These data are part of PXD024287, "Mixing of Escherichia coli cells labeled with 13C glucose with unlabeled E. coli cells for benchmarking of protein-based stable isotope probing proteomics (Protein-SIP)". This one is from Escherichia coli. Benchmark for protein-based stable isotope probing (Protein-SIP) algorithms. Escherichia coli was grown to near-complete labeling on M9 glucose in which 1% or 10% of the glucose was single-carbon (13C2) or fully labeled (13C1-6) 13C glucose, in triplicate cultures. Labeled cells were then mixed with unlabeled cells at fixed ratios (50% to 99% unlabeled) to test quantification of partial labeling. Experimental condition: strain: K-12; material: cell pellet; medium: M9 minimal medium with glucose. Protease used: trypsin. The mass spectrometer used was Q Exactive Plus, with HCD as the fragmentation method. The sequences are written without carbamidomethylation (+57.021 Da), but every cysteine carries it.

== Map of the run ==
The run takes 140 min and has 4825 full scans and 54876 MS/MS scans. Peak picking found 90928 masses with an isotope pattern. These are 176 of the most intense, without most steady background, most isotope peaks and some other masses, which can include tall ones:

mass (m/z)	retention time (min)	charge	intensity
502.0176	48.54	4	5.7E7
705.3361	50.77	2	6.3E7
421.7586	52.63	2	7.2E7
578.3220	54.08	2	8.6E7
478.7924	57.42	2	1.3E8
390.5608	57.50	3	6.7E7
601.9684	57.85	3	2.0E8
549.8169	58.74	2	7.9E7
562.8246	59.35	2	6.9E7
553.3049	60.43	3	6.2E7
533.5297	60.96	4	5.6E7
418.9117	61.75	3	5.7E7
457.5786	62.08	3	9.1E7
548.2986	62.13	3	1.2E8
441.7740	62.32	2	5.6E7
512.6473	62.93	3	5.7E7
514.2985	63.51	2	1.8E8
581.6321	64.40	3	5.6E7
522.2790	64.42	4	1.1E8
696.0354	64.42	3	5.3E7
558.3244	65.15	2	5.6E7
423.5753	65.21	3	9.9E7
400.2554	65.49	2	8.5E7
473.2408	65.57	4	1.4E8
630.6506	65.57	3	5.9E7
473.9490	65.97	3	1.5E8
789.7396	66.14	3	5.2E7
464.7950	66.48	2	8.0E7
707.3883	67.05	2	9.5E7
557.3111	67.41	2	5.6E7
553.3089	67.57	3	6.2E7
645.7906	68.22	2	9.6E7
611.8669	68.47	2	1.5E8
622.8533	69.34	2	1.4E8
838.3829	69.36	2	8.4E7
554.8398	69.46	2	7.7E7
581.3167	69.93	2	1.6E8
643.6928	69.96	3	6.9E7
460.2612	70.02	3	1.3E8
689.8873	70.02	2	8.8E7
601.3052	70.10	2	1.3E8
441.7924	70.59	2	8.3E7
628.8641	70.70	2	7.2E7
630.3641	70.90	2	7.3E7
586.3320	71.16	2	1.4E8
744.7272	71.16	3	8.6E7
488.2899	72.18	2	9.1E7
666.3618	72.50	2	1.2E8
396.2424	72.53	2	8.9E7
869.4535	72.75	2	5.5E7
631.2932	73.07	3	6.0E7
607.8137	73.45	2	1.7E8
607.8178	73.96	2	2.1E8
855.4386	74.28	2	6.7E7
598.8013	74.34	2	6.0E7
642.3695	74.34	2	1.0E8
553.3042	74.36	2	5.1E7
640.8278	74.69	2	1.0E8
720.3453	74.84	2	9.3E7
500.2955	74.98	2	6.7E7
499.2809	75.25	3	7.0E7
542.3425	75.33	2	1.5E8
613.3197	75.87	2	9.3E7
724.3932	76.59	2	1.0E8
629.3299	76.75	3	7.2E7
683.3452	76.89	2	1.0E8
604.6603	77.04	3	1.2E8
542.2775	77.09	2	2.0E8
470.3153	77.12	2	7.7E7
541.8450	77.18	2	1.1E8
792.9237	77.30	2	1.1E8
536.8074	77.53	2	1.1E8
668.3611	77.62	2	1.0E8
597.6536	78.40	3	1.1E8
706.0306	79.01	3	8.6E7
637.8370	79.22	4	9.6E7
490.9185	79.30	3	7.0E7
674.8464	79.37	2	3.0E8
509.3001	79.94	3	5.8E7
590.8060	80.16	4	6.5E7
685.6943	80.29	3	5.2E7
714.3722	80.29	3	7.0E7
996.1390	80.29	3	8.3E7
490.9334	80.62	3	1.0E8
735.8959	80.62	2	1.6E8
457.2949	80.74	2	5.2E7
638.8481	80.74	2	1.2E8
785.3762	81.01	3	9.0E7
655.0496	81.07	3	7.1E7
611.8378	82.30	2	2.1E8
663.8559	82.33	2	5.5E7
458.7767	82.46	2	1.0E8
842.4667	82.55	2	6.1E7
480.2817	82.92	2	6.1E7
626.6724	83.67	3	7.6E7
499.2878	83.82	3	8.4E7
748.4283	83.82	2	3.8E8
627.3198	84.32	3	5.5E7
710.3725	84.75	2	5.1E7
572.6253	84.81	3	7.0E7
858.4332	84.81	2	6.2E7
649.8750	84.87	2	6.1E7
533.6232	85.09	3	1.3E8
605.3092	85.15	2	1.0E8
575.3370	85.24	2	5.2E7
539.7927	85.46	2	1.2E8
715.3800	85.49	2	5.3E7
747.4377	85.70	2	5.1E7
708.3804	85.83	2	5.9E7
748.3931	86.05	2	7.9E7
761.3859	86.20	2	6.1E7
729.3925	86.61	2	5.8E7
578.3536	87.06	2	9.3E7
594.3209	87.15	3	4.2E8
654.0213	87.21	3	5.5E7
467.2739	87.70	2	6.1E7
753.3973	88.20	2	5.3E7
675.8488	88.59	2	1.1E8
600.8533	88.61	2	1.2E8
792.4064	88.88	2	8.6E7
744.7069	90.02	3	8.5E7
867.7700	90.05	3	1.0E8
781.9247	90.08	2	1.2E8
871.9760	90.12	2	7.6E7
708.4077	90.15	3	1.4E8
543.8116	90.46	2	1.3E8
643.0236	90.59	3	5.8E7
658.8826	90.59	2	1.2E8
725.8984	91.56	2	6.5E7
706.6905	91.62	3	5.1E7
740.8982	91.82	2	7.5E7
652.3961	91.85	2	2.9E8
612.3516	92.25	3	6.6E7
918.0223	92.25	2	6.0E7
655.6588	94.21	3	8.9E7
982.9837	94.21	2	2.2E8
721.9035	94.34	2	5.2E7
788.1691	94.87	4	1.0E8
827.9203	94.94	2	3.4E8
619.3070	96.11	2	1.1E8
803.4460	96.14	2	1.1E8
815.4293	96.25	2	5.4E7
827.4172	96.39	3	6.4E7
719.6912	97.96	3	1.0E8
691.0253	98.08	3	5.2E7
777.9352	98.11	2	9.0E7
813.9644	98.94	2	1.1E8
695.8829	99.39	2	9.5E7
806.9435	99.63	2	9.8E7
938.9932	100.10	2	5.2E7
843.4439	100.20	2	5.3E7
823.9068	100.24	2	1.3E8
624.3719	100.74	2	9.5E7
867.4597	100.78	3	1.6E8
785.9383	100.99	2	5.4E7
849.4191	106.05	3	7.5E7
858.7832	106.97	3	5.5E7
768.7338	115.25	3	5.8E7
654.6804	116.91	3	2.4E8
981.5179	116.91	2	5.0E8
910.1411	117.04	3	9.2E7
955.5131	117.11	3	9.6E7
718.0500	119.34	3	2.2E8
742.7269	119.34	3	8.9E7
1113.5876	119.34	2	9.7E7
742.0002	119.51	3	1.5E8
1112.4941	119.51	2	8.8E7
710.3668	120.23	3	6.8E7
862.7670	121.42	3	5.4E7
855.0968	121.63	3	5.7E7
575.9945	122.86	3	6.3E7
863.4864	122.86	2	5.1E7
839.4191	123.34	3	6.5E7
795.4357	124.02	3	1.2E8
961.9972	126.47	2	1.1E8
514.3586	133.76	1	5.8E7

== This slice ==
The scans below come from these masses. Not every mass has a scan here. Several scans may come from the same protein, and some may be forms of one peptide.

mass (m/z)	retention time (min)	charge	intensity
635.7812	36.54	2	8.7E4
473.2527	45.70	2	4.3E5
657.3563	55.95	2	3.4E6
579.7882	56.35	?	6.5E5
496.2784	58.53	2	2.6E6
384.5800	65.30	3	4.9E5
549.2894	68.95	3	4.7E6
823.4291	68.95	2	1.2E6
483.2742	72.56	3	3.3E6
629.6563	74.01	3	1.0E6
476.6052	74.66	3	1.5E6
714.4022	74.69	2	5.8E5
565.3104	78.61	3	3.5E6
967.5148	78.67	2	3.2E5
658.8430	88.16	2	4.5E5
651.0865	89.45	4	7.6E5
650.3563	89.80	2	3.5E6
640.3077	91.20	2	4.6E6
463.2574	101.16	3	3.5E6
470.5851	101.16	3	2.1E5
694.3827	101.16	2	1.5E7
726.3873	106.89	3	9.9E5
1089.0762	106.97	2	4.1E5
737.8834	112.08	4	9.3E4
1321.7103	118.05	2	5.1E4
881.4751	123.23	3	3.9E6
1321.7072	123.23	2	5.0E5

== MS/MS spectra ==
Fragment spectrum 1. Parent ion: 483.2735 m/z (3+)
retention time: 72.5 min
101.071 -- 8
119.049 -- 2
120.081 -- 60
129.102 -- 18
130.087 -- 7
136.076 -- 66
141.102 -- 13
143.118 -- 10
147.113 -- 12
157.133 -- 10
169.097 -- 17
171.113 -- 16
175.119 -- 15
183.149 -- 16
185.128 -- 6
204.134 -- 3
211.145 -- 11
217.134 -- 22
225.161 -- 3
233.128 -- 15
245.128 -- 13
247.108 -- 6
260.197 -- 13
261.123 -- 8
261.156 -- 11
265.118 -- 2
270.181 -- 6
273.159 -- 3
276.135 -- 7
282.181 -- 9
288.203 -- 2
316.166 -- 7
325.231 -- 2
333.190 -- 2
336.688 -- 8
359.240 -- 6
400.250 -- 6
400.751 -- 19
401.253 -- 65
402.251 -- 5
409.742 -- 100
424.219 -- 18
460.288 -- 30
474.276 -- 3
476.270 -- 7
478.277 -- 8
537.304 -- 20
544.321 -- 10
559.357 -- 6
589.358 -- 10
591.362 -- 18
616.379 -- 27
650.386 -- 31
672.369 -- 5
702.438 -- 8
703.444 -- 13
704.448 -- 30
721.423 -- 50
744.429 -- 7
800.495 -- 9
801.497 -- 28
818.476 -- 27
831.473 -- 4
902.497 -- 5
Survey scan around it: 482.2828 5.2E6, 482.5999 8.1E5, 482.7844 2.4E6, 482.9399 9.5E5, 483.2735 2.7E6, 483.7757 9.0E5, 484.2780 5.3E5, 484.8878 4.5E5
Peptide: VAVFQASQGVTALR as its M+1 isotope, 0.99
Peak assignments:
  101.071 imm(Q)
  120.081 imm(F)
  143.118 a_2+
  171.113 b_2+
  175.119 y_1+
  270.181 b_3+
  288.203 y_2+
  359.240 y_3+
  460.288 y_4+
  559.357 y_5+
  616.379 y_6+
  744.429 y_7+
  831.473 y_8+
  902.497 y_9+

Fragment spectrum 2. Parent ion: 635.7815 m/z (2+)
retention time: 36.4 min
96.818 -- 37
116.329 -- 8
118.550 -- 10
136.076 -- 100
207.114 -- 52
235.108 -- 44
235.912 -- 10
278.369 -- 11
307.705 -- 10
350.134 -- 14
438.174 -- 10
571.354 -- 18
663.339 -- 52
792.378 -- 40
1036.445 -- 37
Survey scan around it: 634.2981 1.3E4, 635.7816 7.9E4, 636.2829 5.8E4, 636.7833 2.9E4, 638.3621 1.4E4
Peptide: YADEESSASGVR, 0.90
Peak assignments:
  136.076 imm(Y)
  207.114 a_2+
  235.108 b_2+
  350.134 b_3+
  663.339 y_7+
  792.378 y_8+
  1036.445 y_10+

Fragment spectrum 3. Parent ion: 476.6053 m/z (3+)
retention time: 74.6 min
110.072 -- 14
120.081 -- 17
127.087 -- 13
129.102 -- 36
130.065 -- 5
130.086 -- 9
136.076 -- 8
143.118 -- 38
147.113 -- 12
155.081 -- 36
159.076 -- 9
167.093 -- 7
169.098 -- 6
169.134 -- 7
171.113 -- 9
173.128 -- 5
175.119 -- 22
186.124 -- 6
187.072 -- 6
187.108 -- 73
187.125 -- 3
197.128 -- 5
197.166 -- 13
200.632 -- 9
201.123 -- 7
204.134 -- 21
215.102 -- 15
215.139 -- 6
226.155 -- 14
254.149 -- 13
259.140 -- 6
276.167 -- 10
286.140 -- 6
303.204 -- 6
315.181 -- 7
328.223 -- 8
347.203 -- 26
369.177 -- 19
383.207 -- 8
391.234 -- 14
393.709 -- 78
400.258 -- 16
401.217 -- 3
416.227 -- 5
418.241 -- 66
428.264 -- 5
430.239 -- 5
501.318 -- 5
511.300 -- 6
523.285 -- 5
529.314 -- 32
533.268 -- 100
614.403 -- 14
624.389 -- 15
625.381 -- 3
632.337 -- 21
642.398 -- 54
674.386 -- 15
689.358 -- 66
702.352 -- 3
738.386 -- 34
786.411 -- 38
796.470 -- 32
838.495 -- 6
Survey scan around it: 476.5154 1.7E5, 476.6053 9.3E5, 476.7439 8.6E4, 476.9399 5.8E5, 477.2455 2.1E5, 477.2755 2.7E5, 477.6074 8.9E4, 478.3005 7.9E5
Peptide: KWTLLPGVDAATR, 0.99
Peak assignments:
  127.087 int(PG-CO)
  155.081 int(PG)
  159.076 int(DA-CO)
  175.119 y_1+
  187.072 int(DA)
  187.108 int(VD-CO)
  197.128 int(TL-H2O)
  215.102 int(VD)
  215.139 int(TL)
  254.149 int(PGV)
  259.140 y_2-NH3+
  276.167 y_2+
  286.140 int(VDA)
  315.181 b_2+
  328.223 int(TLL)
  347.203 y_3+
  369.177 int(PGVD)
  393.709 y_8++
  401.217 y_4-NH3+
  416.227 b_3+
  418.241 y_4+
  501.318 a_4+
  511.300 b_4-H2O+
  529.314 b_4+
  533.268 y_5+
  614.403 a_5+
  624.389 b_5-H2O+
  632.337 y_6+
  642.398 b_5+
  689.358 y_7+
  786.411 y_8+
  796.470 b_7+

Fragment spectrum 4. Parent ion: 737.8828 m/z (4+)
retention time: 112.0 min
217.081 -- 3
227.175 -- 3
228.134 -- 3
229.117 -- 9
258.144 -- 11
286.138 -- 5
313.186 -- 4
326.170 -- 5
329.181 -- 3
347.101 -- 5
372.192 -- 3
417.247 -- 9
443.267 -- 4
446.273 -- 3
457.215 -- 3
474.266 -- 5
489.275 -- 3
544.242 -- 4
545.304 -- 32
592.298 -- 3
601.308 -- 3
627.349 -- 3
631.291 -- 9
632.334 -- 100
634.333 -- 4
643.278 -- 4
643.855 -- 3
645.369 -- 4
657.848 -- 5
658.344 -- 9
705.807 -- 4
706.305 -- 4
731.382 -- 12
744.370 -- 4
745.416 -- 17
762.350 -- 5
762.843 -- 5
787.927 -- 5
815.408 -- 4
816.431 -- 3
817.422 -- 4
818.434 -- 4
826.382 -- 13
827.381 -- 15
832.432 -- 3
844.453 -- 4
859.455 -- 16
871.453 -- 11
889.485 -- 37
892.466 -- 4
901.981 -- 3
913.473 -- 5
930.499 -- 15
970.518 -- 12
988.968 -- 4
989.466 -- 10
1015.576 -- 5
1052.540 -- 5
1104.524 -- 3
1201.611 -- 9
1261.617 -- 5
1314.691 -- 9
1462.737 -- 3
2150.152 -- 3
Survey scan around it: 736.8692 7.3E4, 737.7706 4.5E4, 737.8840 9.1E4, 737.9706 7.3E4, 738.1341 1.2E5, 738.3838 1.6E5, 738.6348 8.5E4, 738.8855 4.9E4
Peptide: SGLAEGEKVVSSGLFLIDSEANISGALER, 0.99
Peak assignments:
  217.081 int(SE)
  227.175 int(LI)
  228.134 int(NI)
  229.117 int(ID)
  258.144 b_3+
  329.181 b_4+
  417.247 y_3+
  545.304 y_5+
  592.298 b_13-H2O++
  601.308 b_13++
  632.334 y_6+
  657.848 b_14++
  731.382 b_15++
  745.416 y_7+
  787.927 b_16++
  844.453 b_17++
  859.455 y_8+
  871.453 b_9+
  901.981 b_18++
  913.473 y_9-NH3+
  930.499 y_9+
  970.518 b_10+
  1201.611 b_13+
  1261.617 y_12+
  1314.691 b_14+

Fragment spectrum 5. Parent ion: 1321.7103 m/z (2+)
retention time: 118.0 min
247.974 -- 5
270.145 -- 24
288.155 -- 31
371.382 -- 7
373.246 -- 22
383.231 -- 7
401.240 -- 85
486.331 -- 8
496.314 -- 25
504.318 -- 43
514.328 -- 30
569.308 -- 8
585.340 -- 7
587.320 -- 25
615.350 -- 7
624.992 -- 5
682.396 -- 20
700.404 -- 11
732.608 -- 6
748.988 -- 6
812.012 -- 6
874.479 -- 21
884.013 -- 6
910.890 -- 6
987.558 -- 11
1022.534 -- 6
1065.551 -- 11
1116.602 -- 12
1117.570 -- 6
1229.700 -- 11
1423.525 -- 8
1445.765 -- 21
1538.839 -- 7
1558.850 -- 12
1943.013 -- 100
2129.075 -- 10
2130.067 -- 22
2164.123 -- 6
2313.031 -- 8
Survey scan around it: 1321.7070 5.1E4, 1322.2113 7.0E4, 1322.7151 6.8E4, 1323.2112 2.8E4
Peptide: SSLIIWPESAITDLEINQQPFLK, 0.99
Peak assignments:
  270.145 b_3-H2O+
  288.155 b_3+
  373.246 a_4+
  383.231 b_4-H2O+
  401.240 b_4+
  486.331 a_5+
  496.314 b_5-H2O+
  504.318 y_4+
  514.328 b_5+
  615.350 y_5-NH3+
  682.396 b_6-H2O+
  700.404 b_6+
  874.479 y_7+
  987.558 y_8+
  1116.602 y_9+
  1229.700 y_10+
  1445.765 y_12+
  1558.850 y_13+
  1943.013 y_17+
  2129.075 y_18+
  2130.067 y_18+ isotope

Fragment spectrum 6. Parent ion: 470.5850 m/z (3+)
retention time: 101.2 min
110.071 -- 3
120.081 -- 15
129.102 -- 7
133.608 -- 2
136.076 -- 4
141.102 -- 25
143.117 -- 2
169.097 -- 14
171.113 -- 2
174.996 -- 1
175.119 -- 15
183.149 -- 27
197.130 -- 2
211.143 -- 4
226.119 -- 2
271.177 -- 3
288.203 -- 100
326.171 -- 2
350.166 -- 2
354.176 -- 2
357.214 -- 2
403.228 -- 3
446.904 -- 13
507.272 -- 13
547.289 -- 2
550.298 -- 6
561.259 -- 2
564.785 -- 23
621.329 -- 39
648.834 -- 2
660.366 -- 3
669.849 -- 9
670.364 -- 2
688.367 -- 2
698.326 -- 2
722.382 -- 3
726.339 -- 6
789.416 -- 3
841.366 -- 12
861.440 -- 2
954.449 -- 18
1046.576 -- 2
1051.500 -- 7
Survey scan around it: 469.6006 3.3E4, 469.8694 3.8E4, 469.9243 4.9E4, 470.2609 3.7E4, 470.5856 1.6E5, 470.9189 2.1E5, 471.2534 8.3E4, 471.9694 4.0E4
Peptide: APIDGVITAFDLR with a sodium ion in place of a proton (+21.982 Da); the site is not settled, 0.90
Peak assignments:
  120.081 imm(F)
  141.102 a_2+
  169.097 b_2+
  175.119 y_1+
  183.149 int(PI-CO)
  211.143 int(PI)
  271.177 y_2-NH3+
  288.203 y_2+
  403.228 y_3+
  446.904 y_12+++
  550.298 y_4+
  564.785 y_10++
  621.329 y_5+
  660.366 a_7+
  669.849 y_12++
  688.367 b_7+
  722.382 y_6+
  789.416 b_8+

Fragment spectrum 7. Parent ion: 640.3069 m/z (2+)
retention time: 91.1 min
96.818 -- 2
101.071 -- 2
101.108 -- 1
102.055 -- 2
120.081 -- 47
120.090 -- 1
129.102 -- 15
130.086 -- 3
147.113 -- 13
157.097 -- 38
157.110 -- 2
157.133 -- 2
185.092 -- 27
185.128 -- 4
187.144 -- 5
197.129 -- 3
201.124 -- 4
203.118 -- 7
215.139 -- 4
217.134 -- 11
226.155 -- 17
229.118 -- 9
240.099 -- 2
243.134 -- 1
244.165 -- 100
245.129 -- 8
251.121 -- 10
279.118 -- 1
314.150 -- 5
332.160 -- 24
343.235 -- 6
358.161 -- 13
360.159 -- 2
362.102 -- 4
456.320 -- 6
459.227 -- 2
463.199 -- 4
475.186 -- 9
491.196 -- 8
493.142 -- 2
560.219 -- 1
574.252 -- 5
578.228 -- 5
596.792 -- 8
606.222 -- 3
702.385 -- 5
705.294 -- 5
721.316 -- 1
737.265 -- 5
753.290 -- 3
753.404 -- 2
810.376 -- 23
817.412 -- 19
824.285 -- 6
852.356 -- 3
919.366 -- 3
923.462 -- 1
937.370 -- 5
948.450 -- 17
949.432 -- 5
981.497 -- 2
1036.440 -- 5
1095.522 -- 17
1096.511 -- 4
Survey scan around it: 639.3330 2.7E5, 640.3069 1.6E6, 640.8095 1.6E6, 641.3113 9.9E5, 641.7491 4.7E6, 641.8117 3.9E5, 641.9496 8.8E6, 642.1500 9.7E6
Peptide: SPFMDMDLVPK, 0.99
Peak assignments:
  101.108 imm(K)
  120.081 imm(F)
  129.102 y_1-H2O+
  130.086 y_1-NH3+
  147.113 y_1+
  157.097 a_2+
  185.092 b_2+
  197.129 int(VP)
  201.124 int(DL-CO)
  217.134 int(PF-CO)
  226.155 y_2-H2O+
  229.118 int(DL)
  244.165 y_2+
  245.129 int(PF)
  251.121 int(FM-CO)
  279.118 int(FM)
  314.150 b_3-H2O+
  332.160 b_3+
  343.235 y_3+
  360.159 int(MDL)
  362.102 int(DMD)
  456.320 y_4+
  459.227 int(MDLV)
  463.199 b_4+
  475.186 int(DMDL)
  491.196 int(PFMD)
  493.142 int(MDMD)
  560.219 b_5-H2O+
  578.228 b_5+
  596.792 y_10++
  702.385 y_6+
  737.265 int(PFMDMD)
  817.412 y_7+
  919.366 b_8-H2O+
  937.370 b_8+
  948.450 y_8+
  1036.440 b_9+
  1095.522 y_9+

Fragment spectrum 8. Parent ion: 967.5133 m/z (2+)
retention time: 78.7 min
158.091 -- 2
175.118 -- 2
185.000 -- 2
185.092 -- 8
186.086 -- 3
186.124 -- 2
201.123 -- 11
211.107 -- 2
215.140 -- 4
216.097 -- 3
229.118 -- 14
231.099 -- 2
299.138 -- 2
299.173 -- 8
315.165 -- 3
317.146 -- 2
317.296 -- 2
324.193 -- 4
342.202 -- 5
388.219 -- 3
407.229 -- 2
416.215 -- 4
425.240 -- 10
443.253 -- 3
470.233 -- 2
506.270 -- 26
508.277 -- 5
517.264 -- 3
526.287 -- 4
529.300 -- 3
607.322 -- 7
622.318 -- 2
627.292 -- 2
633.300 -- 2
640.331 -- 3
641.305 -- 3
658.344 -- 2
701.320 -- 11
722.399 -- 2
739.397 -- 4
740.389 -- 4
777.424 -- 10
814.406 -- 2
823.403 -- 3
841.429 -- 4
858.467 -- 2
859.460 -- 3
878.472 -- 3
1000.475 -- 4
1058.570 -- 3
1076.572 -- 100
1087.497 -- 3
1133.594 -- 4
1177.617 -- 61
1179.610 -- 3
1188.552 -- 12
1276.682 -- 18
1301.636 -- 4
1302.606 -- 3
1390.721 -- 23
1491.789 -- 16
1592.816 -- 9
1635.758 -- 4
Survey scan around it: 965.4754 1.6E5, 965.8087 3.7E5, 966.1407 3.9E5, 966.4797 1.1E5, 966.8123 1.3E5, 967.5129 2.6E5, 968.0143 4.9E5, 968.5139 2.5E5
Peptide: EVLTTNVTPTTGLTPYAR, 0.99
Peak assignments:
  158.091 y_1-NH3+
  175.118 y_1+
  201.123 a_2+
  211.107 b_2-H2O+
  215.140 int(LT)
  216.097 int(TN)
  229.118 b_2+
  315.165 int(TNV)
  317.146 int(TTN)
  324.193 b_3-H2O+
  342.202 b_3+
  416.215 int(TTNV)
  425.240 b_4-H2O+
  443.253 b_4+
  506.270 y_4+
  526.287 b_5-H2O+
  607.322 y_5+
  640.331 b_6-H2O+
  641.305 b_6-NH3+
  658.344 b_6+
  739.397 b_7-H2O+
  740.389 b_7-NH3+
  777.424 y_7+
  841.429 b_8-NH3+
  858.467 b_8+
  878.472 y_8+
  1058.570 y_10-H2O+
  1076.572 y_10+
  1177.617 y_11+
  1276.682 y_12+
  1390.721 y_13+
  1491.789 y_14+
  1592.816 y_15+

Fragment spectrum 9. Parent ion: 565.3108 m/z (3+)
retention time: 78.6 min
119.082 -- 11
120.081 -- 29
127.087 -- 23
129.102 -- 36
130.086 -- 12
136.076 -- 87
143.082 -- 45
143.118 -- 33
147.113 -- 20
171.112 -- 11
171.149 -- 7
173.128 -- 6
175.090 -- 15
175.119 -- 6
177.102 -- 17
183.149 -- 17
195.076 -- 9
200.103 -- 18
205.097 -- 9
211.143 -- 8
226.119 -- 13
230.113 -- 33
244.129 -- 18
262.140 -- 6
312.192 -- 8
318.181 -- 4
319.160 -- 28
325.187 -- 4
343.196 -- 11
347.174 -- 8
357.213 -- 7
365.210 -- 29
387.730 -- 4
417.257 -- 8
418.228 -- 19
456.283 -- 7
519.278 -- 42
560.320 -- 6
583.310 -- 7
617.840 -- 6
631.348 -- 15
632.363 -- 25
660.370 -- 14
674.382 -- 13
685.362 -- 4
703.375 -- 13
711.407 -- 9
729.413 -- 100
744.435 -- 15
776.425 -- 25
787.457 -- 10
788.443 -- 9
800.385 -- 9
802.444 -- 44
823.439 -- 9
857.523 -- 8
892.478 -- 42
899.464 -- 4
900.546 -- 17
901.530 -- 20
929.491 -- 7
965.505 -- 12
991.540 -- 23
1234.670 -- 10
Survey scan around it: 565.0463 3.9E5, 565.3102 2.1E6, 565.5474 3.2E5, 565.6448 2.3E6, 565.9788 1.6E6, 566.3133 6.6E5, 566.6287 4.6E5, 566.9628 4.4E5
Peptide: AAGFIDKVYPLTVGDK, 0.99
Peak assignments:
  120.081 imm(F)
  129.102 y_1-H2O+
  130.086 y_1-NH3+
  136.076 imm(Y)
  143.082 b_2+
  147.113 y_1+
  177.102 int(GF-CO)
  183.149 int(PL-CO)
  200.103 b_3+
  205.097 int(GF)
  211.143 int(PL)
  244.129 y_2-H2O+
  262.140 y_2+
  312.192 int(PLT)
  318.181 int(GFI)
  319.160 y_3+
  343.196 int(DKV)
  347.174 b_4+
  357.213 int(IDK)
  365.210 y_7++
  418.228 y_4+
  456.283 int(IDKV)
  519.278 y_5+
  560.320 y_10++
  583.310 int(PLTVGD)
  617.840 y_11++
  632.363 y_6+
  674.382 y_12++
  685.362 b_7-H2O+
  703.375 b_7+
  711.407 y_7-H2O+
  729.413 y_7+
  776.425 y_14++
  802.444 b_8+
  892.478 y_8+
  965.505 b_9+
  991.540 y_9+
  1234.670 y_11+

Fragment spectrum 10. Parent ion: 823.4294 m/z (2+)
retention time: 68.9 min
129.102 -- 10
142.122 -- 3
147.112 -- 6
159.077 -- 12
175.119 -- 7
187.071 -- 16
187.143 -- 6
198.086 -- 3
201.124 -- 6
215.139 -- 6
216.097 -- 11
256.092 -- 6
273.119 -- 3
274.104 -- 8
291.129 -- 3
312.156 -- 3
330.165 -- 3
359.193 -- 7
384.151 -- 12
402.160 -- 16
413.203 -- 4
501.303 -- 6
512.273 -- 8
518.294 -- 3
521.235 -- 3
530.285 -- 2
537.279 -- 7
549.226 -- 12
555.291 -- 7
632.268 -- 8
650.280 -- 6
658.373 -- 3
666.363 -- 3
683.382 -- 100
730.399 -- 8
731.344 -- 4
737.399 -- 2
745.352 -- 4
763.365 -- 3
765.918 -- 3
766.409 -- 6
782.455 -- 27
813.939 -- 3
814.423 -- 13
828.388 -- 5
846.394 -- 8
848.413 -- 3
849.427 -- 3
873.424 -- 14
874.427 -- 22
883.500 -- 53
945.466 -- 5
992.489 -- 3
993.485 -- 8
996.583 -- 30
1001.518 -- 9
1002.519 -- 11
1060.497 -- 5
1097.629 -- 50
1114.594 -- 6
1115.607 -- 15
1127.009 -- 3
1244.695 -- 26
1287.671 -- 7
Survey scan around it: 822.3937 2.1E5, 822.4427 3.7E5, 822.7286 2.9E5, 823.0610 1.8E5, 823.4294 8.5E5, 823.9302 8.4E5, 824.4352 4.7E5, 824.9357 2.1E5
Peptide: DASQFTLTVPARPDK, 0.99
Peak assignments:
  129.102 y_1-H2O+
  147.112 y_1+
  159.077 a_2+
  187.071 b_2+
  187.143 int(TL-CO)
  198.086 int(SQ-H2O)
  201.124 int(TV)
  215.139 int(TL)
  216.097 int(SQ)
  256.092 b_3-H2O+
  274.104 b_3+
  359.193 y_3+
  384.151 b_4-H2O+
  402.160 b_4+
  521.235 a_5+
  537.279 int(PARPD)
  549.226 b_5+
  632.268 b_6-H2O+
  650.280 b_6+
  666.363 y_6-NH3+
  683.382 y_6+
  730.399 y_13++
  745.352 b_7-H2O+
  763.365 b_7+
  765.918 y_14++
  782.455 y_7+
  814.423 precursor-H2O++
  846.394 b_8-H2O+
  883.500 y_8+
  945.466 b_9-H2O+
  996.583 y_9+
  1097.629 y_10+
  1244.695 y_11+
  1287.671 b_12+

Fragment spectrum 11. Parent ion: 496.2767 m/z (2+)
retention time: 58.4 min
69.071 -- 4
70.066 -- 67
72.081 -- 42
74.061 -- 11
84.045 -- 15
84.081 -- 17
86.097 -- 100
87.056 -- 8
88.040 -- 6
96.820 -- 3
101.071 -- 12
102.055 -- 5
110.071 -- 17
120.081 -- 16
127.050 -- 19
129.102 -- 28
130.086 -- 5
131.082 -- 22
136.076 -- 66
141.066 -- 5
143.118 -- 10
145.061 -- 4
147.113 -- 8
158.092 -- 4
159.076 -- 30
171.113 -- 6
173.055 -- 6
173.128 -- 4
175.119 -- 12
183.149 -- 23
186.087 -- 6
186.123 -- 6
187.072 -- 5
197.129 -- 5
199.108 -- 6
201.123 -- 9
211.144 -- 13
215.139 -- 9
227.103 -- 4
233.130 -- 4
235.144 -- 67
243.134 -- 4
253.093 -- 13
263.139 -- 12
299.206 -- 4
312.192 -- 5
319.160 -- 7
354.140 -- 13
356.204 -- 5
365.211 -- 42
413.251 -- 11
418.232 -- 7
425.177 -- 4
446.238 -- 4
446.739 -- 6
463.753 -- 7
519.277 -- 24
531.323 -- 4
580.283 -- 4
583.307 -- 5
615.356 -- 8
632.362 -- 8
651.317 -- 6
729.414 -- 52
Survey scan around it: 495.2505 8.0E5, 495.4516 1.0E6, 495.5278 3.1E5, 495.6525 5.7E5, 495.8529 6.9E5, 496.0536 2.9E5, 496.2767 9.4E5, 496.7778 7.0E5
Against scan 9, this peptide measures about 702.37 Da lighter. Recurring here: scan 9's y_1+, y_3+, y_4+, y_5+, y_6+, y_7+ and y_7++. Shifted by that mass: scan 9's b_9+ to 263.139 (b_2+ here).
Peptide: VYPLTVGDK, 0.99
Peak assignments:
  70.066 imm(P)
  72.081 imm(V)
  74.061 imm(T)
  84.081 imm(K-NH3)
  86.097 imm(L/I)
  88.040 imm(D)
  129.102 y_1-H2O+
  130.086 y_1-NH3+
  136.076 imm(Y)
  145.061 int(GD-CO)
  147.113 y_1+
  173.055 int(GD)
  173.128 int(TV-CO)
  183.149 int(PL-CO)
  197.129 int(LT-H2O)
  201.123 int(TV)
  211.144 int(PL)
  215.139 int(LT)
  235.144 a_2+
  263.139 b_2+
  312.192 int(PLT)
  319.160 y_3+
  356.204 y_7-H2O++
  365.211 y_7++
  418.232 y_4+
  446.739 y_8++
  519.277 y_5+
  583.307 int(PLTVGD)
  632.362 y_6+
  729.414 y_7+

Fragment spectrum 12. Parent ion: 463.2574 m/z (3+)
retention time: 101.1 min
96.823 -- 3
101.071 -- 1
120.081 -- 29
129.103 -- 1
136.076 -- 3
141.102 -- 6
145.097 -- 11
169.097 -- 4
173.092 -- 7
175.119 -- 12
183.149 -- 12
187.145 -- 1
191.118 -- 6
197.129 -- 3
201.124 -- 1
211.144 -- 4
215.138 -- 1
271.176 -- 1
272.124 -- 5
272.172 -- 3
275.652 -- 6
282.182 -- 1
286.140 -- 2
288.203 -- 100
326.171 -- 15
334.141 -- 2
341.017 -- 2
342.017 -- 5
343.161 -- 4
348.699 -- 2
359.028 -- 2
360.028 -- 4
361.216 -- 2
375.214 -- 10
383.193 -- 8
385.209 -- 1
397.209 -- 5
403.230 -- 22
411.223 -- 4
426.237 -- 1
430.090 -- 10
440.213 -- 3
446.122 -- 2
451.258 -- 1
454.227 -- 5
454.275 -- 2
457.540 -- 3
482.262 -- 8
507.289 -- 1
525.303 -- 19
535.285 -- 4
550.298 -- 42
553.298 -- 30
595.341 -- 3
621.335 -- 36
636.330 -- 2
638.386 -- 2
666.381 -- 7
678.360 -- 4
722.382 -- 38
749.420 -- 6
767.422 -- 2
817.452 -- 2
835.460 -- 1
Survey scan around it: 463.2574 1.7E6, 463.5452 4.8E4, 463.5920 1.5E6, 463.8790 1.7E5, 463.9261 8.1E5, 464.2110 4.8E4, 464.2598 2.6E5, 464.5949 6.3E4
Compared with scan 6, the neutral mass is about 21.98 Da lighter. The peaks in common include that scan's b_2+, y_1+, y_2+, y_3+, y_4+, y_5+ and y_6+. Shifted by that mass: scan 6's b_7+ to 666.381, b_8+ to 767.422.
Peptide: APIDGVITAFDLR, 0.99
Peak assignments:
  120.081 imm(F)
  141.102 a_2+
  145.097 int(TA-CO)
  169.097 b_2+
  173.092 int(TA)
  175.119 y_1+
  183.149 int(PI-CO)
  187.145 int(IT-CO)
  197.129 int(IT-H2O)
  211.144 int(PI)
  215.138 int(IT)
  271.176 y_2-NH3+
  272.124 int(DGV)
  275.652 y_4++
  282.182 b_3+
  286.140 int(IDG)
  288.203 y_2+
  326.171 int(PID)
  334.141 int(AFD)
  383.193 int(PIDG)
  385.209 int(IDGV)
  397.209 b_4+
  403.230 y_3+
  426.237 a_5+
  454.227 b_5+
  482.262 int(PIDGV)
  525.303 a_6+
  535.285 b_6-H2O+
  550.298 y_4+
  553.298 b_6+
  595.341 int(PIDGVI)
  621.335 y_5+
  638.386 a_7+
  666.381 b_7+
  722.382 y_6+
  749.420 b_8-H2O+
  767.422 b_8+
  817.452 y_7-H2O+
  835.460 y_7+

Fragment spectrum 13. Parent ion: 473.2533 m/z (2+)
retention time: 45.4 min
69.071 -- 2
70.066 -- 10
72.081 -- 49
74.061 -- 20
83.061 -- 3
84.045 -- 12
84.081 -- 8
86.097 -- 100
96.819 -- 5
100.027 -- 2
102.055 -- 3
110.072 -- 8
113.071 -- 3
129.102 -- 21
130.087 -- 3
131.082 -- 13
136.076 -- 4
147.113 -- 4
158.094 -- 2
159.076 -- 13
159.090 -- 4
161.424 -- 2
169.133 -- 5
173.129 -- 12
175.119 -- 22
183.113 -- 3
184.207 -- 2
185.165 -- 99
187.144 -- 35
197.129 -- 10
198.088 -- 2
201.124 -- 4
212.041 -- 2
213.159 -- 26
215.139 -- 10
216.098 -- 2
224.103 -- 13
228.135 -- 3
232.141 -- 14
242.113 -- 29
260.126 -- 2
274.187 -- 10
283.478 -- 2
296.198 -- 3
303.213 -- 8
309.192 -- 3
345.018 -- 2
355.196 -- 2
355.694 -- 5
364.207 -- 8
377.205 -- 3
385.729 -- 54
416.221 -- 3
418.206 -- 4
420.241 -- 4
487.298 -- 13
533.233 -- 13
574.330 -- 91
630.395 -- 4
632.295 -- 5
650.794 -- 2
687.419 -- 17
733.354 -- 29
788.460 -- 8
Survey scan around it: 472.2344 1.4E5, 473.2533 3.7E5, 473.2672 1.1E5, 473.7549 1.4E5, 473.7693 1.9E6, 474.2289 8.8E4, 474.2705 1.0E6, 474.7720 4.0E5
Peptide: VITVDADGR, 0.99
Peak assignments:
  72.081 imm(V)
  74.061 imm(T)
  86.097 imm(L/I)
  158.094 y_1-NH3+
  173.129 int(TV-CO)
  175.119 y_1+
  183.113 int(TV-H2O)
  185.165 a_2+
  187.144 int(IT-CO)
  197.129 int(IT-H2O)
  201.124 int(TV)
  213.159 b_2+
  215.139 int(IT)
  232.141 y_2+
  296.198 b_3-H2O+
  418.206 y_4+
  533.233 y_5+
  632.295 y_6+
  733.354 y_7+
Looks chimeric with: ASTISNVVR (2+), giving b_2+ 159.076, b_3+ 260.126, y_2+ 274.187, y_4+ 487.298, y_5+ 574.330, y_6+ 687.419, y_7+ 788.460

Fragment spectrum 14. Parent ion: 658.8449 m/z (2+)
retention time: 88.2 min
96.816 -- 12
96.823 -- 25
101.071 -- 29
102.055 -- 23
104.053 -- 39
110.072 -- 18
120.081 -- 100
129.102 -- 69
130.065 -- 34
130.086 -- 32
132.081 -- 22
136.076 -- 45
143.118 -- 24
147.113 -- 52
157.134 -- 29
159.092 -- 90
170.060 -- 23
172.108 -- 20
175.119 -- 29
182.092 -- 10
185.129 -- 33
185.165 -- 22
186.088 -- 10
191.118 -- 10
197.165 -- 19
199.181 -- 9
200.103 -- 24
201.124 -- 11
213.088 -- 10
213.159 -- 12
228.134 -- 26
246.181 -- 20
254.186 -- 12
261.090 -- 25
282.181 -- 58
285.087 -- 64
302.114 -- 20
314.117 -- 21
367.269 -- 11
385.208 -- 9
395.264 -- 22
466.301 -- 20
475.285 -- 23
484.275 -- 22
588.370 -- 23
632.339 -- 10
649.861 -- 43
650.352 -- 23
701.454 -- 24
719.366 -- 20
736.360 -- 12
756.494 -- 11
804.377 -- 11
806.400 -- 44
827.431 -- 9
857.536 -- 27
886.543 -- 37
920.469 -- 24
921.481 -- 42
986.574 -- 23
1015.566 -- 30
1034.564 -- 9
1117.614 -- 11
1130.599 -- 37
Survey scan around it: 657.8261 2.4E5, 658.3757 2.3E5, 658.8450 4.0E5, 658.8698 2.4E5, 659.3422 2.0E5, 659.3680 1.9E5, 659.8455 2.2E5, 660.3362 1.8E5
Peptide: WDEGQLLNTLK, 0.99
Peak assignments:
  101.071 imm(Q)
  102.055 imm(E)
  129.102 y_1-H2O+
  130.086 y_1-NH3+
  147.113 y_1+
  159.092 imm(W)
  302.114 b_2+
  475.285 y_4+
  588.370 y_5+
  701.454 y_6+
  886.543 y_8+
  1015.566 y_9+
  1130.599 y_10+

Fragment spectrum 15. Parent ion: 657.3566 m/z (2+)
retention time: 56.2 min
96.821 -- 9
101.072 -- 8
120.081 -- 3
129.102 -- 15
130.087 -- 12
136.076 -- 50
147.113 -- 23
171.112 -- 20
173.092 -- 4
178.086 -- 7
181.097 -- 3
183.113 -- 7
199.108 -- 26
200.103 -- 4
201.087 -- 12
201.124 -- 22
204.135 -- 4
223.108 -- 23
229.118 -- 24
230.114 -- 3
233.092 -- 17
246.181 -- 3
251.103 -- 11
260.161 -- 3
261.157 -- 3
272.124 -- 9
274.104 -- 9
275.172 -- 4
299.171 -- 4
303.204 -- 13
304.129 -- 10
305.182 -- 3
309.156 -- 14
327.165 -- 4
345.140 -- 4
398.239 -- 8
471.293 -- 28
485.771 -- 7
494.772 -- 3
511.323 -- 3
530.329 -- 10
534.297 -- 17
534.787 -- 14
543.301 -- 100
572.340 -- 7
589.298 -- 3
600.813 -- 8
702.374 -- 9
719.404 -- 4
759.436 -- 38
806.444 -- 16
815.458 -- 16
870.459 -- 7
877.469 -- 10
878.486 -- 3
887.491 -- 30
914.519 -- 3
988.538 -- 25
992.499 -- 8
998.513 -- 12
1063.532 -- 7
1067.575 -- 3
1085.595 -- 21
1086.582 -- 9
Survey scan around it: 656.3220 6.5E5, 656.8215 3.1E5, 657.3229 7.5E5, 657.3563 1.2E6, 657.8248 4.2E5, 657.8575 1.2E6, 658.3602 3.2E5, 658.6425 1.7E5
Peptide: IDPTQTQNLGVK, 0.99
Peak assignments:
  101.072 imm(Q)
  129.102 y_1-H2O+
  130.087 y_1-NH3+
  147.113 y_1+
  171.112 int(LG)
  181.097 int(PT-H2O)
  199.108 int(PT)
  201.124 a_2+
  229.118 b_2+
  230.114 int(TQ)
  246.181 y_2+
  303.204 y_3+
  309.156 int(PTQ-H2O)
  327.165 int(PTQ)
  485.771 y_9-H2O++
  494.772 y_9++
  530.329 y_5+
  534.297 y_10-H2O++
  534.787 y_10-NH3++
  543.301 y_10++
  600.813 y_11++
  759.436 y_7+
  870.459 y_8-NH3+
  887.491 y_8+
  988.538 y_9+
  1067.575 y_10-H2O+
  1085.595 y_10+

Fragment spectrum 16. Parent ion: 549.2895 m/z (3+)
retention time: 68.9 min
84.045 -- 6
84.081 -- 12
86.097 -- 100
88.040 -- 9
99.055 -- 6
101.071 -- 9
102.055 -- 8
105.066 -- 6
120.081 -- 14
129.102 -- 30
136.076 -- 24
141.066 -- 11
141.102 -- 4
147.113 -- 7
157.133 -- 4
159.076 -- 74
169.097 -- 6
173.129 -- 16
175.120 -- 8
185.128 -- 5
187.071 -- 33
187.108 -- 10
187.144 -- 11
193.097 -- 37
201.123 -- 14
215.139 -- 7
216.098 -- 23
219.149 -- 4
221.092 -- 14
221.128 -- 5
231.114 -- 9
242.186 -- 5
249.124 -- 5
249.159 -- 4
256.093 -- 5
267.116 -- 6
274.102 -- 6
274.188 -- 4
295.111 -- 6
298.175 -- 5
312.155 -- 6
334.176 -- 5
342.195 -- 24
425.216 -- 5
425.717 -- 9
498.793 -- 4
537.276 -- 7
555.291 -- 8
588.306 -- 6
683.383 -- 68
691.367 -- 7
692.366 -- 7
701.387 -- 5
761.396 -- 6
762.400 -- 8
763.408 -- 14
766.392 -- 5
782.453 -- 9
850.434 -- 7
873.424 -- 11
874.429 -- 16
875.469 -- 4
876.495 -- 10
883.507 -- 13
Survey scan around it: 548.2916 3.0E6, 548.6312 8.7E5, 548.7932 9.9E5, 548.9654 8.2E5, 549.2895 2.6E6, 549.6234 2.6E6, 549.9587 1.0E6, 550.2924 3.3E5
Same neutral mass as scan 10, in a different charge state and at about the same time. The peaks in common include that scan's b_2+, b_3+, y_1+, y_6+, y_7+ and y_8+.
Peptide: DASQFTLTVPARPDK, 0.99
Peak assignments:
  84.045 imm(Q-NH3)
  84.081 imm(K-NH3)
  86.097 imm(L/I)
  88.040 a_1+
  101.071 imm(Q)
  120.081 imm(F)
  129.102 y_1-H2O+
  141.102 int(PA-CO)
  147.113 y_1+
  159.076 a_2+
  169.097 int(PA)
  173.129 int(TV-CO)
  187.071 b_2+
  187.144 int(TL-CO)
  201.123 int(TV)
  215.139 int(TL)
  216.098 int(SQ)
  221.128 int(FT-CO)
  231.114 int(FT-H2O)
  249.124 int(FT)
  256.093 b_3-H2O+
  274.102 b_3+
  298.175 int(TVP)
  342.195 y_6++
  498.793 y_9++
  537.276 int(PARPD)
  683.383 y_6+
  782.453 y_7+
  883.507 y_8+

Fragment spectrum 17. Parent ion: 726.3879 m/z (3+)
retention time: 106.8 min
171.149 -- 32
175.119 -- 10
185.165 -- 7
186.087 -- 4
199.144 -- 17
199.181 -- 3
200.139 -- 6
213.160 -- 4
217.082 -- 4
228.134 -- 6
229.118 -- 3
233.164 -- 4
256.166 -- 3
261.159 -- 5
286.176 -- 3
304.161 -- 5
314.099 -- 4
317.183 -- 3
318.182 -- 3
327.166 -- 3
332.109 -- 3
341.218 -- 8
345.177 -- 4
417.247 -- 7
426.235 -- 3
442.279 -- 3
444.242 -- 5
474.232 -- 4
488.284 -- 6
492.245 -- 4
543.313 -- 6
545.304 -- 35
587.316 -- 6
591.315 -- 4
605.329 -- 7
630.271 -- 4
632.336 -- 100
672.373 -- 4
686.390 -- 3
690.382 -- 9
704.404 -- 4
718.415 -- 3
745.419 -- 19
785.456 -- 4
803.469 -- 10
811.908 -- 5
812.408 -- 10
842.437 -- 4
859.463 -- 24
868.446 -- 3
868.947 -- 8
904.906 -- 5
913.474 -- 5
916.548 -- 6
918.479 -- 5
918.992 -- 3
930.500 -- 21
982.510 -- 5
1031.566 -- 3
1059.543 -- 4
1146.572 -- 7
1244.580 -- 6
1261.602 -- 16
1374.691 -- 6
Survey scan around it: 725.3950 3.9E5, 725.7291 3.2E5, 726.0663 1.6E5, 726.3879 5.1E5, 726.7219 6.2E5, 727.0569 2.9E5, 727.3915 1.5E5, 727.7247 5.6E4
Compared with scan 4, this peptide measures about 771.36 Da lighter. The peaks in common include that scan's y_3+, y_5+, y_6+, y_7+, y_8+, y_9+ and y_12+.
Peptide: VVSSGLFLIDSEANISGALER, 0.99
Peak assignments:
  171.149 a_2+
  175.119 y_1+
  186.087 int(AN)
  199.144 b_2+
  200.139 int(NI-CO)
  217.082 int(SE)
  228.134 int(NI)
  229.118 int(ID)
  233.164 int(LF-CO)
  261.159 int(LF)
  286.176 b_3+
  304.161 y_2+
  314.099 int(DSE-H2O)
  318.182 int(GLF)
  332.109 int(DSE)
  345.177 int(SSGL)
  417.247 y_3+
  488.284 y_4+
  543.313 b_6+
  545.304 y_5+
  632.336 y_6+
  672.373 b_7-H2O+
  690.382 b_7+
  745.419 y_7+
  785.456 b_8-H2O+
  803.469 b_8+
  842.437 y_8-NH3+
  859.463 y_8+
  913.474 y_9-NH3+
  916.548 b_9+
  930.500 y_9+
  1059.543 y_10+
  1146.572 y_11+
  1244.580 y_12-NH3+
  1261.602 y_12+
  1374.691 y_13+

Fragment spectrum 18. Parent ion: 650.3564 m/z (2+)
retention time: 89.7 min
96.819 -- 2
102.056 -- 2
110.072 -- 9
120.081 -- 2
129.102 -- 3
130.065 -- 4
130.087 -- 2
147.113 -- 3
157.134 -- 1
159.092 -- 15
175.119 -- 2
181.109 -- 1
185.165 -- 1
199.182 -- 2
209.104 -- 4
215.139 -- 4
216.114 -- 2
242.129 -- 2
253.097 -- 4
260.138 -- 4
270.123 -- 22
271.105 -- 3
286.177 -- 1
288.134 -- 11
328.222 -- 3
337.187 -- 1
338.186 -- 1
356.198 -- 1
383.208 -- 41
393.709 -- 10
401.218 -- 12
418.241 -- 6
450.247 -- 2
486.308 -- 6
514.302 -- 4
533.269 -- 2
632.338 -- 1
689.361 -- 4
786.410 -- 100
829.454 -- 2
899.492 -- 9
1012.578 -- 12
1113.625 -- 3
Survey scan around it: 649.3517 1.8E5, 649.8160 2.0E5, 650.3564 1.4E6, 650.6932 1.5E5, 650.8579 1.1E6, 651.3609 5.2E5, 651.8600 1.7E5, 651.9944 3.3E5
Compared with scan 3, this peptide measures about 128.10 Da lighter. The peaks in common include scan 3's y_1+, y_4+, y_5+, y_6+, y_7+, y_8+ and y_8++. Shifted by that mass: scan 3's b_3+ to 288.134 (b_2+ here), b_4+ to 401.218 (b_3+ here), b_5+ to 514.302 (b_4+ here).
Peptide: WTLLPGVDAATR, 0.99
Peak assignments:
  159.092 imm(W)
  175.119 y_1+
  215.139 int(TL)
  260.138 a_2+
  270.123 b_2-H2O+
  288.134 b_2+
  328.222 int(TLL)
  383.208 b_3-H2O+
  393.709 y_8++
  401.218 b_3+
  418.241 y_4+
  450.247 y_9++
  486.308 a_4+
  514.302 b_4+
  533.269 y_5+
  632.338 y_6+
  689.361 y_7+
  786.410 y_8+
  899.492 y_9+
  1012.578 y_10+
  1113.625 y_11+

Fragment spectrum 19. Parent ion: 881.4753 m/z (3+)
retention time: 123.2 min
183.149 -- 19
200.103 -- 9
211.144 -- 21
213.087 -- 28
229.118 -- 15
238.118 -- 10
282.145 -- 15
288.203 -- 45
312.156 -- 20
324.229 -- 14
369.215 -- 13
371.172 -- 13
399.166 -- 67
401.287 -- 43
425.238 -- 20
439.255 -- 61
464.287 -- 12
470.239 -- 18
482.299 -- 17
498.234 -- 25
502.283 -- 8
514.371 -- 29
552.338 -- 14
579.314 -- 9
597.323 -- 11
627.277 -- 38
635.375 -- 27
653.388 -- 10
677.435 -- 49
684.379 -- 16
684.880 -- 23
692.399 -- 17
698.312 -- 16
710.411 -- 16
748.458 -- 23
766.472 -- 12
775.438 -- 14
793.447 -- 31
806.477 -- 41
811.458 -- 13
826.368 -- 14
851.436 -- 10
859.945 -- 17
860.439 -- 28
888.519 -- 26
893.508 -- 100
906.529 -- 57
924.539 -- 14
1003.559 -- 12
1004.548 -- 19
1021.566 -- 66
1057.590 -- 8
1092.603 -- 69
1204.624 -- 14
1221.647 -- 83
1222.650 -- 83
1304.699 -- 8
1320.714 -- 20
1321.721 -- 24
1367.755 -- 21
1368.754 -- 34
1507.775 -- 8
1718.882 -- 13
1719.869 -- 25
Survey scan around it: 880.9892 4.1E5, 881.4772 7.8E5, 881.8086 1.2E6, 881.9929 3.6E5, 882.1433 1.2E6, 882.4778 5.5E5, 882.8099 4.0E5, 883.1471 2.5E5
Peptide: GTPLLDLTIPDWVEAQSEYLLLR, 0.99
Peak assignments:
  183.149 int(PL-CO)
  200.103 int(AQ)
  211.144 int(PL)
  213.087 int(PD)
  229.118 int(LD)
  238.118 b_3-H2O+
  288.203 y_2+
  324.229 int(PLL)
  369.215 b_4+
  399.166 int(PDW)
  401.287 y_3+
  439.255 int(PLLD)
  464.287 b_5-H2O+
  482.299 b_5+
  498.234 int(PDWV)
  502.283 y_8-H2O++
  514.371 y_4+
  552.338 int(PLLDL)
  579.314 b_6-H2O+
  597.323 b_6+
  627.277 int(PDWVE)
  653.388 int(PLLDLT)
  677.435 y_5+
  692.399 b_7-H2O+
  698.312 int(PDWVEA)
  710.411 b_7+
  793.447 b_8-H2O+
  806.477 y_6+
  811.458 b_8+
  851.436 y_14-NH3++
  859.945 y_14++
  860.439 y_14++ isotope
  893.508 y_7+
  906.529 b_9-H2O+
  924.539 b_9+
  1003.559 y_8-H2O+
  1004.548 y_8-NH3+
  1021.566 y_8+
  1092.603 y_9+
  1204.624 y_10-NH3+
  1221.647 y_10+
  1222.650 y_10+ isotope
  1304.699 b_12-H2O+
  1320.714 y_11+
  1321.721 y_11+ isotope
  1718.882 y_14+

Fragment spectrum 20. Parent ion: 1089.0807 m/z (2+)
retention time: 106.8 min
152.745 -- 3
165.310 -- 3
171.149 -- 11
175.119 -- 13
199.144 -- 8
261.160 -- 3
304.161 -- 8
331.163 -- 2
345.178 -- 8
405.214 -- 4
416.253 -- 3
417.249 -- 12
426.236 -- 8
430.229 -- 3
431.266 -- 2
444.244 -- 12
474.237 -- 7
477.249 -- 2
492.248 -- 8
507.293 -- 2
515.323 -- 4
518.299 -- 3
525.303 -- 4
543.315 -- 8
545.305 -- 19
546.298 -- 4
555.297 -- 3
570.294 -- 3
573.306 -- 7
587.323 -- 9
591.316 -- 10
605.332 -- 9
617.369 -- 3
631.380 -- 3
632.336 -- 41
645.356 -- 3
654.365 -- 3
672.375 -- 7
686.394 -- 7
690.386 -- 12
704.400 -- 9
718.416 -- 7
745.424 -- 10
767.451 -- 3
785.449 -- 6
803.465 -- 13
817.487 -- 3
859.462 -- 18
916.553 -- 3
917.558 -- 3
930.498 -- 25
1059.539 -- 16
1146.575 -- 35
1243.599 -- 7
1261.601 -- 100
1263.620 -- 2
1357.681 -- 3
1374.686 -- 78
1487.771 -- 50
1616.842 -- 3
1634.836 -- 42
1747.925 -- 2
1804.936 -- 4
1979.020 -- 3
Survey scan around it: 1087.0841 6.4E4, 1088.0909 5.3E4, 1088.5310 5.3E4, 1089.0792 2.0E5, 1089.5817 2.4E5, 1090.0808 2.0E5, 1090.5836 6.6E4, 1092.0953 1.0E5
The same neutral mass as scan 17, at another charge and at about the same time. Recurring here: that scan's y_6+, y_7+, y_8+, y_9+, y_10+, y_11+, y_12+ and y_13+.
Peptide: VVSSGLFLIDSEANISGALER, 0.99
Peak assignments:
  171.149 a_2+
  175.119 y_1+
  199.144 b_2+
  261.160 int(LF)
  304.161 y_2+
  331.163 int(VSSG)
  345.178 int(SSGL)
  405.214 int(SGLF)
  417.249 y_3+
  430.229 b_5+
  431.266 int(GLFL)
  515.323 a_6+
  525.303 b_6-H2O+
  543.315 b_6+
  545.305 y_5+
  632.336 y_6+
  672.375 b_7-H2O+
  690.386 b_7+
  745.424 y_7+
  785.449 b_8-H2O+
  803.465 b_8+
  859.462 y_8+
  916.553 b_9+
  917.558 b_9+ isotope
  930.498 y_9+
  1059.539 y_10+
  1146.575 y_11+
  1243.599 y_12-H2O+
  1261.601 y_12+
  1374.686 y_13+
  1487.771 y_14+
  1616.842 y_15-H2O+
  1634.836 y_15+
  1747.925 y_16+
  1804.936 y_17+
  1979.020 y_19+

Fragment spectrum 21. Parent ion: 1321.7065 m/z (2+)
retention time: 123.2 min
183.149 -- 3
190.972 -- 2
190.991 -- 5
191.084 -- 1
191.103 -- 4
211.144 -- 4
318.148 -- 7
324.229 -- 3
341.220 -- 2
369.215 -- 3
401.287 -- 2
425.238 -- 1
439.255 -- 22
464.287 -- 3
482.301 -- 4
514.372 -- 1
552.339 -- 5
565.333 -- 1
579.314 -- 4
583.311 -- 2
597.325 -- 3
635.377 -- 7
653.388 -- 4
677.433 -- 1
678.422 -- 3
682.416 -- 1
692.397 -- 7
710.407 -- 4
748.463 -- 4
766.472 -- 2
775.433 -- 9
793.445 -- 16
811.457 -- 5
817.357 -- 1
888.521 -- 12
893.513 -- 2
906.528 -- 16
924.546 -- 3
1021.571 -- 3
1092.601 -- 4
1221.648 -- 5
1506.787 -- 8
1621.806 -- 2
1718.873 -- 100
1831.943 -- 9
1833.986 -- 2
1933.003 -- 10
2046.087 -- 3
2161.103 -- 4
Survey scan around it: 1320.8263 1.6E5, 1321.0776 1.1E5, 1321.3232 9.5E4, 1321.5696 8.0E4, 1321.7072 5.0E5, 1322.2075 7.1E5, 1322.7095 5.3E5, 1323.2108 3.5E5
The same neutral mass as scan 19, in a different charge state and at about the same time. The peaks in common include that scan's y_3+, y_4+, y_5+, y_7+, y_8+, y_9+, y_10+ and y_14+.
Peptide: GTPLLDLTIPDWVEAQSEYLLLR, 0.99
Peak assignments:
  183.149 int(PL-CO)
  211.144 int(PL)
  324.229 int(PLL)
  341.220 a_4+
  369.215 b_4+
  401.287 y_3+
  439.255 int(PLLD)
  464.287 b_5-H2O+
  482.301 b_5+
  514.372 y_4+
  552.339 int(PLLDL)
  579.314 b_6-H2O+
  597.325 b_6+
  653.388 int(PLLDLT)
  677.433 y_5+
  682.416 a_7+
  692.397 b_7-H2O+
  710.407 b_7+
  793.445 b_8-H2O+
  811.457 b_8+
  893.513 y_7+
  906.528 b_9-H2O+
  924.546 b_9+
  1021.571 y_8+
  1092.601 y_9+
  1221.648 y_10+
  1506.787 y_12+
  1621.806 y_13+
  1718.873 y_14+
  1831.943 y_15+
  1933.003 y_16+
  2046.087 y_17+
  2161.103 y_18+

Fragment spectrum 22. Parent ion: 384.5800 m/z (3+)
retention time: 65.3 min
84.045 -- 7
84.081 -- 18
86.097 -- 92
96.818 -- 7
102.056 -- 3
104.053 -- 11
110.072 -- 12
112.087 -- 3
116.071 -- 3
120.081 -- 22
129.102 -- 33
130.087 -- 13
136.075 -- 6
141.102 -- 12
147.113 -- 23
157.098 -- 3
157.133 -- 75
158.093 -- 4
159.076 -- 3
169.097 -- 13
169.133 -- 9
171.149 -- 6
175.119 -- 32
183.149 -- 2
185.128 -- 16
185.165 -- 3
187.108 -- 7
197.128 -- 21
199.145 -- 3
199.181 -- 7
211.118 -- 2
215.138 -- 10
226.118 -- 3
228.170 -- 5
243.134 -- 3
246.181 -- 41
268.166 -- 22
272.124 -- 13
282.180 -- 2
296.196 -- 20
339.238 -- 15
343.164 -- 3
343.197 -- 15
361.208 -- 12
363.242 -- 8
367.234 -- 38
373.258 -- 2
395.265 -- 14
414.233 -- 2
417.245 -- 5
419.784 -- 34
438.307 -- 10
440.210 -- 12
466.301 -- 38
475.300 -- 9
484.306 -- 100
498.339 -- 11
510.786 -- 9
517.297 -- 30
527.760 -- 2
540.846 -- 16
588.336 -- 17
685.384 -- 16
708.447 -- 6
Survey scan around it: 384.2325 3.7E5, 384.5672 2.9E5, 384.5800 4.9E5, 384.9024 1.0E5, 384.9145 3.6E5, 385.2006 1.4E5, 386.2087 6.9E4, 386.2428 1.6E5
Peptide: ALELARPLLR, 0.99
Peak assignments:
  84.045 imm(E-H2O)
  86.097 imm(L/I)
  102.056 imm(E)
  112.087 imm(R-NH3)
  157.133 a_2+
  158.093 y_1-NH3+
  175.119 y_1+
  185.128 b_2+
  363.242 y_6++
  419.784 y_7++
  475.300 y_8-H2O++
  484.306 y_8++
  498.339 y_4+
  540.846 y_9++
  708.447 y_6-NH3+
Looks chimeric with: APVVVPAGVDVK (3+), giving y_1+ 147.113, b_2+ 169.097, y_2+ 246.181, b_3+ 268.166, y_3+ 361.208, b_4+ 367.234, b_5+ 466.301, y_5+ 517.297, y_6+ 588.336, y_7+ 685.384

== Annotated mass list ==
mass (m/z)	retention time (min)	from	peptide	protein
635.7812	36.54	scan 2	YADEESSASGVR	cusB
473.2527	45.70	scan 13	VITVDADGR	cusB
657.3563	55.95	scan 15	IDPTQTQNLGVK	cusB
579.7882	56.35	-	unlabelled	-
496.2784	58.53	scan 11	VYPLTVGDK	cusB
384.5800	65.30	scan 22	ALELARPLLR	lnt
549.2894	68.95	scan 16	DASQFTLTVPARPDK	cusB
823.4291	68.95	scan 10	DASQFTLTVPARPDK	cusB
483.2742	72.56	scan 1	VAVFQASQGVTALR as its M+1 isotope	cusB
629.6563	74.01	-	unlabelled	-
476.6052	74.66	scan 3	KWTLLPGVDAATR	cusB
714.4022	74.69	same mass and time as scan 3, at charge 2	KWTLLPGVDAATR	cusB
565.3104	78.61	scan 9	AAGFIDKVYPLTVGDK	cusB
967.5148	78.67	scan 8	EVLTTNVTPTTGLTPYAR	lnt
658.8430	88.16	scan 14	WDEGQLLNTLK	lnt
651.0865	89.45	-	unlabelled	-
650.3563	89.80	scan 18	WTLLPGVDAATR	cusB
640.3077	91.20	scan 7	SPFMDMDLVPK	cusB
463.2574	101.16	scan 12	APIDGVITAFDLR	cusB
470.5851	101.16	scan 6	APIDGVITAFDLR with a sodium ion in place of a proton (+21.982 Da) (unlocalised)	cusB
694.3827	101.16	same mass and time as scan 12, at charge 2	APIDGVITAFDLR	cusB
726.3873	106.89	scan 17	VVSSGLFLIDSEANISGALER	cusB
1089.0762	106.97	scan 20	VVSSGLFLIDSEANISGALER	cusB
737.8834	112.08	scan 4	SGLAEGEKVVSSGLFLIDSEANISGALER	cusB
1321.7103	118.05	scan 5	SSLIIWPESAITDLEINQQPFLK	lnt
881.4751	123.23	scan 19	GTPLLDLTIPDWVEAQSEYLLLR	cusB
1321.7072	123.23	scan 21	GTPLLDLTIPDWVEAQSEYLLLR	cusB

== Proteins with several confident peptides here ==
- Scans 1, 2, 3, 4, 6, 7, 9, 10, 11, 12, 13, 15, 16, 17, 18, 19, 20 and 21: 14 peptides of Cation efflux system protein CusB (cusB, P77239). These scans cover residues 61-95, 128-143, 147-169, 212-224, 260-274, 280-292, 341-349 and 355-397 of its 407 residues.
- Scans 5, 8, 14 and 22: 4 peptides of Apolipoprotein N-acyltransferase (lnt, Q8XBK2). These scans cover residues 237-247, 260-282, 433-442 and 468-485 of its 512 residues.